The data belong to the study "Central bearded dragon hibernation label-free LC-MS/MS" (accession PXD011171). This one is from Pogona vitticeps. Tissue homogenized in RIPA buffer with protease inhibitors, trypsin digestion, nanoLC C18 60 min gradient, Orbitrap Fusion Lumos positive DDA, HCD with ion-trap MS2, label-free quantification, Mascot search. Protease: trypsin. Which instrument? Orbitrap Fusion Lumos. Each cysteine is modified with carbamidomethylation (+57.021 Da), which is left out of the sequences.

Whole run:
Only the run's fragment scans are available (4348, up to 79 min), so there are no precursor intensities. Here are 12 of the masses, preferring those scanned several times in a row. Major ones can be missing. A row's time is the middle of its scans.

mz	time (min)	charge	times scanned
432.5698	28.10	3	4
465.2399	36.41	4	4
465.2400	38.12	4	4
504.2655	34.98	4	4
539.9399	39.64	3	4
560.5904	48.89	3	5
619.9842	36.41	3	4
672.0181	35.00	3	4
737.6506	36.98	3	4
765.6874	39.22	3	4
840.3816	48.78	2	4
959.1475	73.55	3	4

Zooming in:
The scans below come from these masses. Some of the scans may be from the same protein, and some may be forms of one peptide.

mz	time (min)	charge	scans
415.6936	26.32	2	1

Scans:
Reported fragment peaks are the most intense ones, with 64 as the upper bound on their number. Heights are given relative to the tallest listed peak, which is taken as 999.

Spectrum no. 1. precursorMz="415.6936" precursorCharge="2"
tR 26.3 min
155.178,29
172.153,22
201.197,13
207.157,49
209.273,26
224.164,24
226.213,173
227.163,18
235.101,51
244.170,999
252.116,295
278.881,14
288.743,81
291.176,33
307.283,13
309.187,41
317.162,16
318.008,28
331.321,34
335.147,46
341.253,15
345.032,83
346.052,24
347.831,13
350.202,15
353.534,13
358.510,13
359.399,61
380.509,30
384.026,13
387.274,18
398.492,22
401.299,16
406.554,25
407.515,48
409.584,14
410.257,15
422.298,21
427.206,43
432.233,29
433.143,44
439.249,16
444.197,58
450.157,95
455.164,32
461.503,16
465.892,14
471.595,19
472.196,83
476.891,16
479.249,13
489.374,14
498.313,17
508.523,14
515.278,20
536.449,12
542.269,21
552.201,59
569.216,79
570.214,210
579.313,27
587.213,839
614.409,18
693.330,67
Peptide: HNGYDPK - 95%
From: Creatine kinase S-type, mitochondrial (CKMT2, A0A6J0TID5)
Peak assignments:
ion	m/z
y2	244.170
b5	587.213
b2	252.116
b5-17	570.214
b4	472.196
b5-18	569.216
y6	693.330
b4-17	455.164

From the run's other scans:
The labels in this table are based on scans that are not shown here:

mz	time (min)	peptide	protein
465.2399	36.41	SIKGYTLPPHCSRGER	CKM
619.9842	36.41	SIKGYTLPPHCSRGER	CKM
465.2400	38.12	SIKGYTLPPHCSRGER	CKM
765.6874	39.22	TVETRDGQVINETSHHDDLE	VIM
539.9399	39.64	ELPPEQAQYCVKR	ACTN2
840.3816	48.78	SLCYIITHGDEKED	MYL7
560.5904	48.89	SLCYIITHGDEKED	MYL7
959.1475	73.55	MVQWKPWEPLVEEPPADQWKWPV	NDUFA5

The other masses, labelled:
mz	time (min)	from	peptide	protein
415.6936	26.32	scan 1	HNGYDPK	CKMT2
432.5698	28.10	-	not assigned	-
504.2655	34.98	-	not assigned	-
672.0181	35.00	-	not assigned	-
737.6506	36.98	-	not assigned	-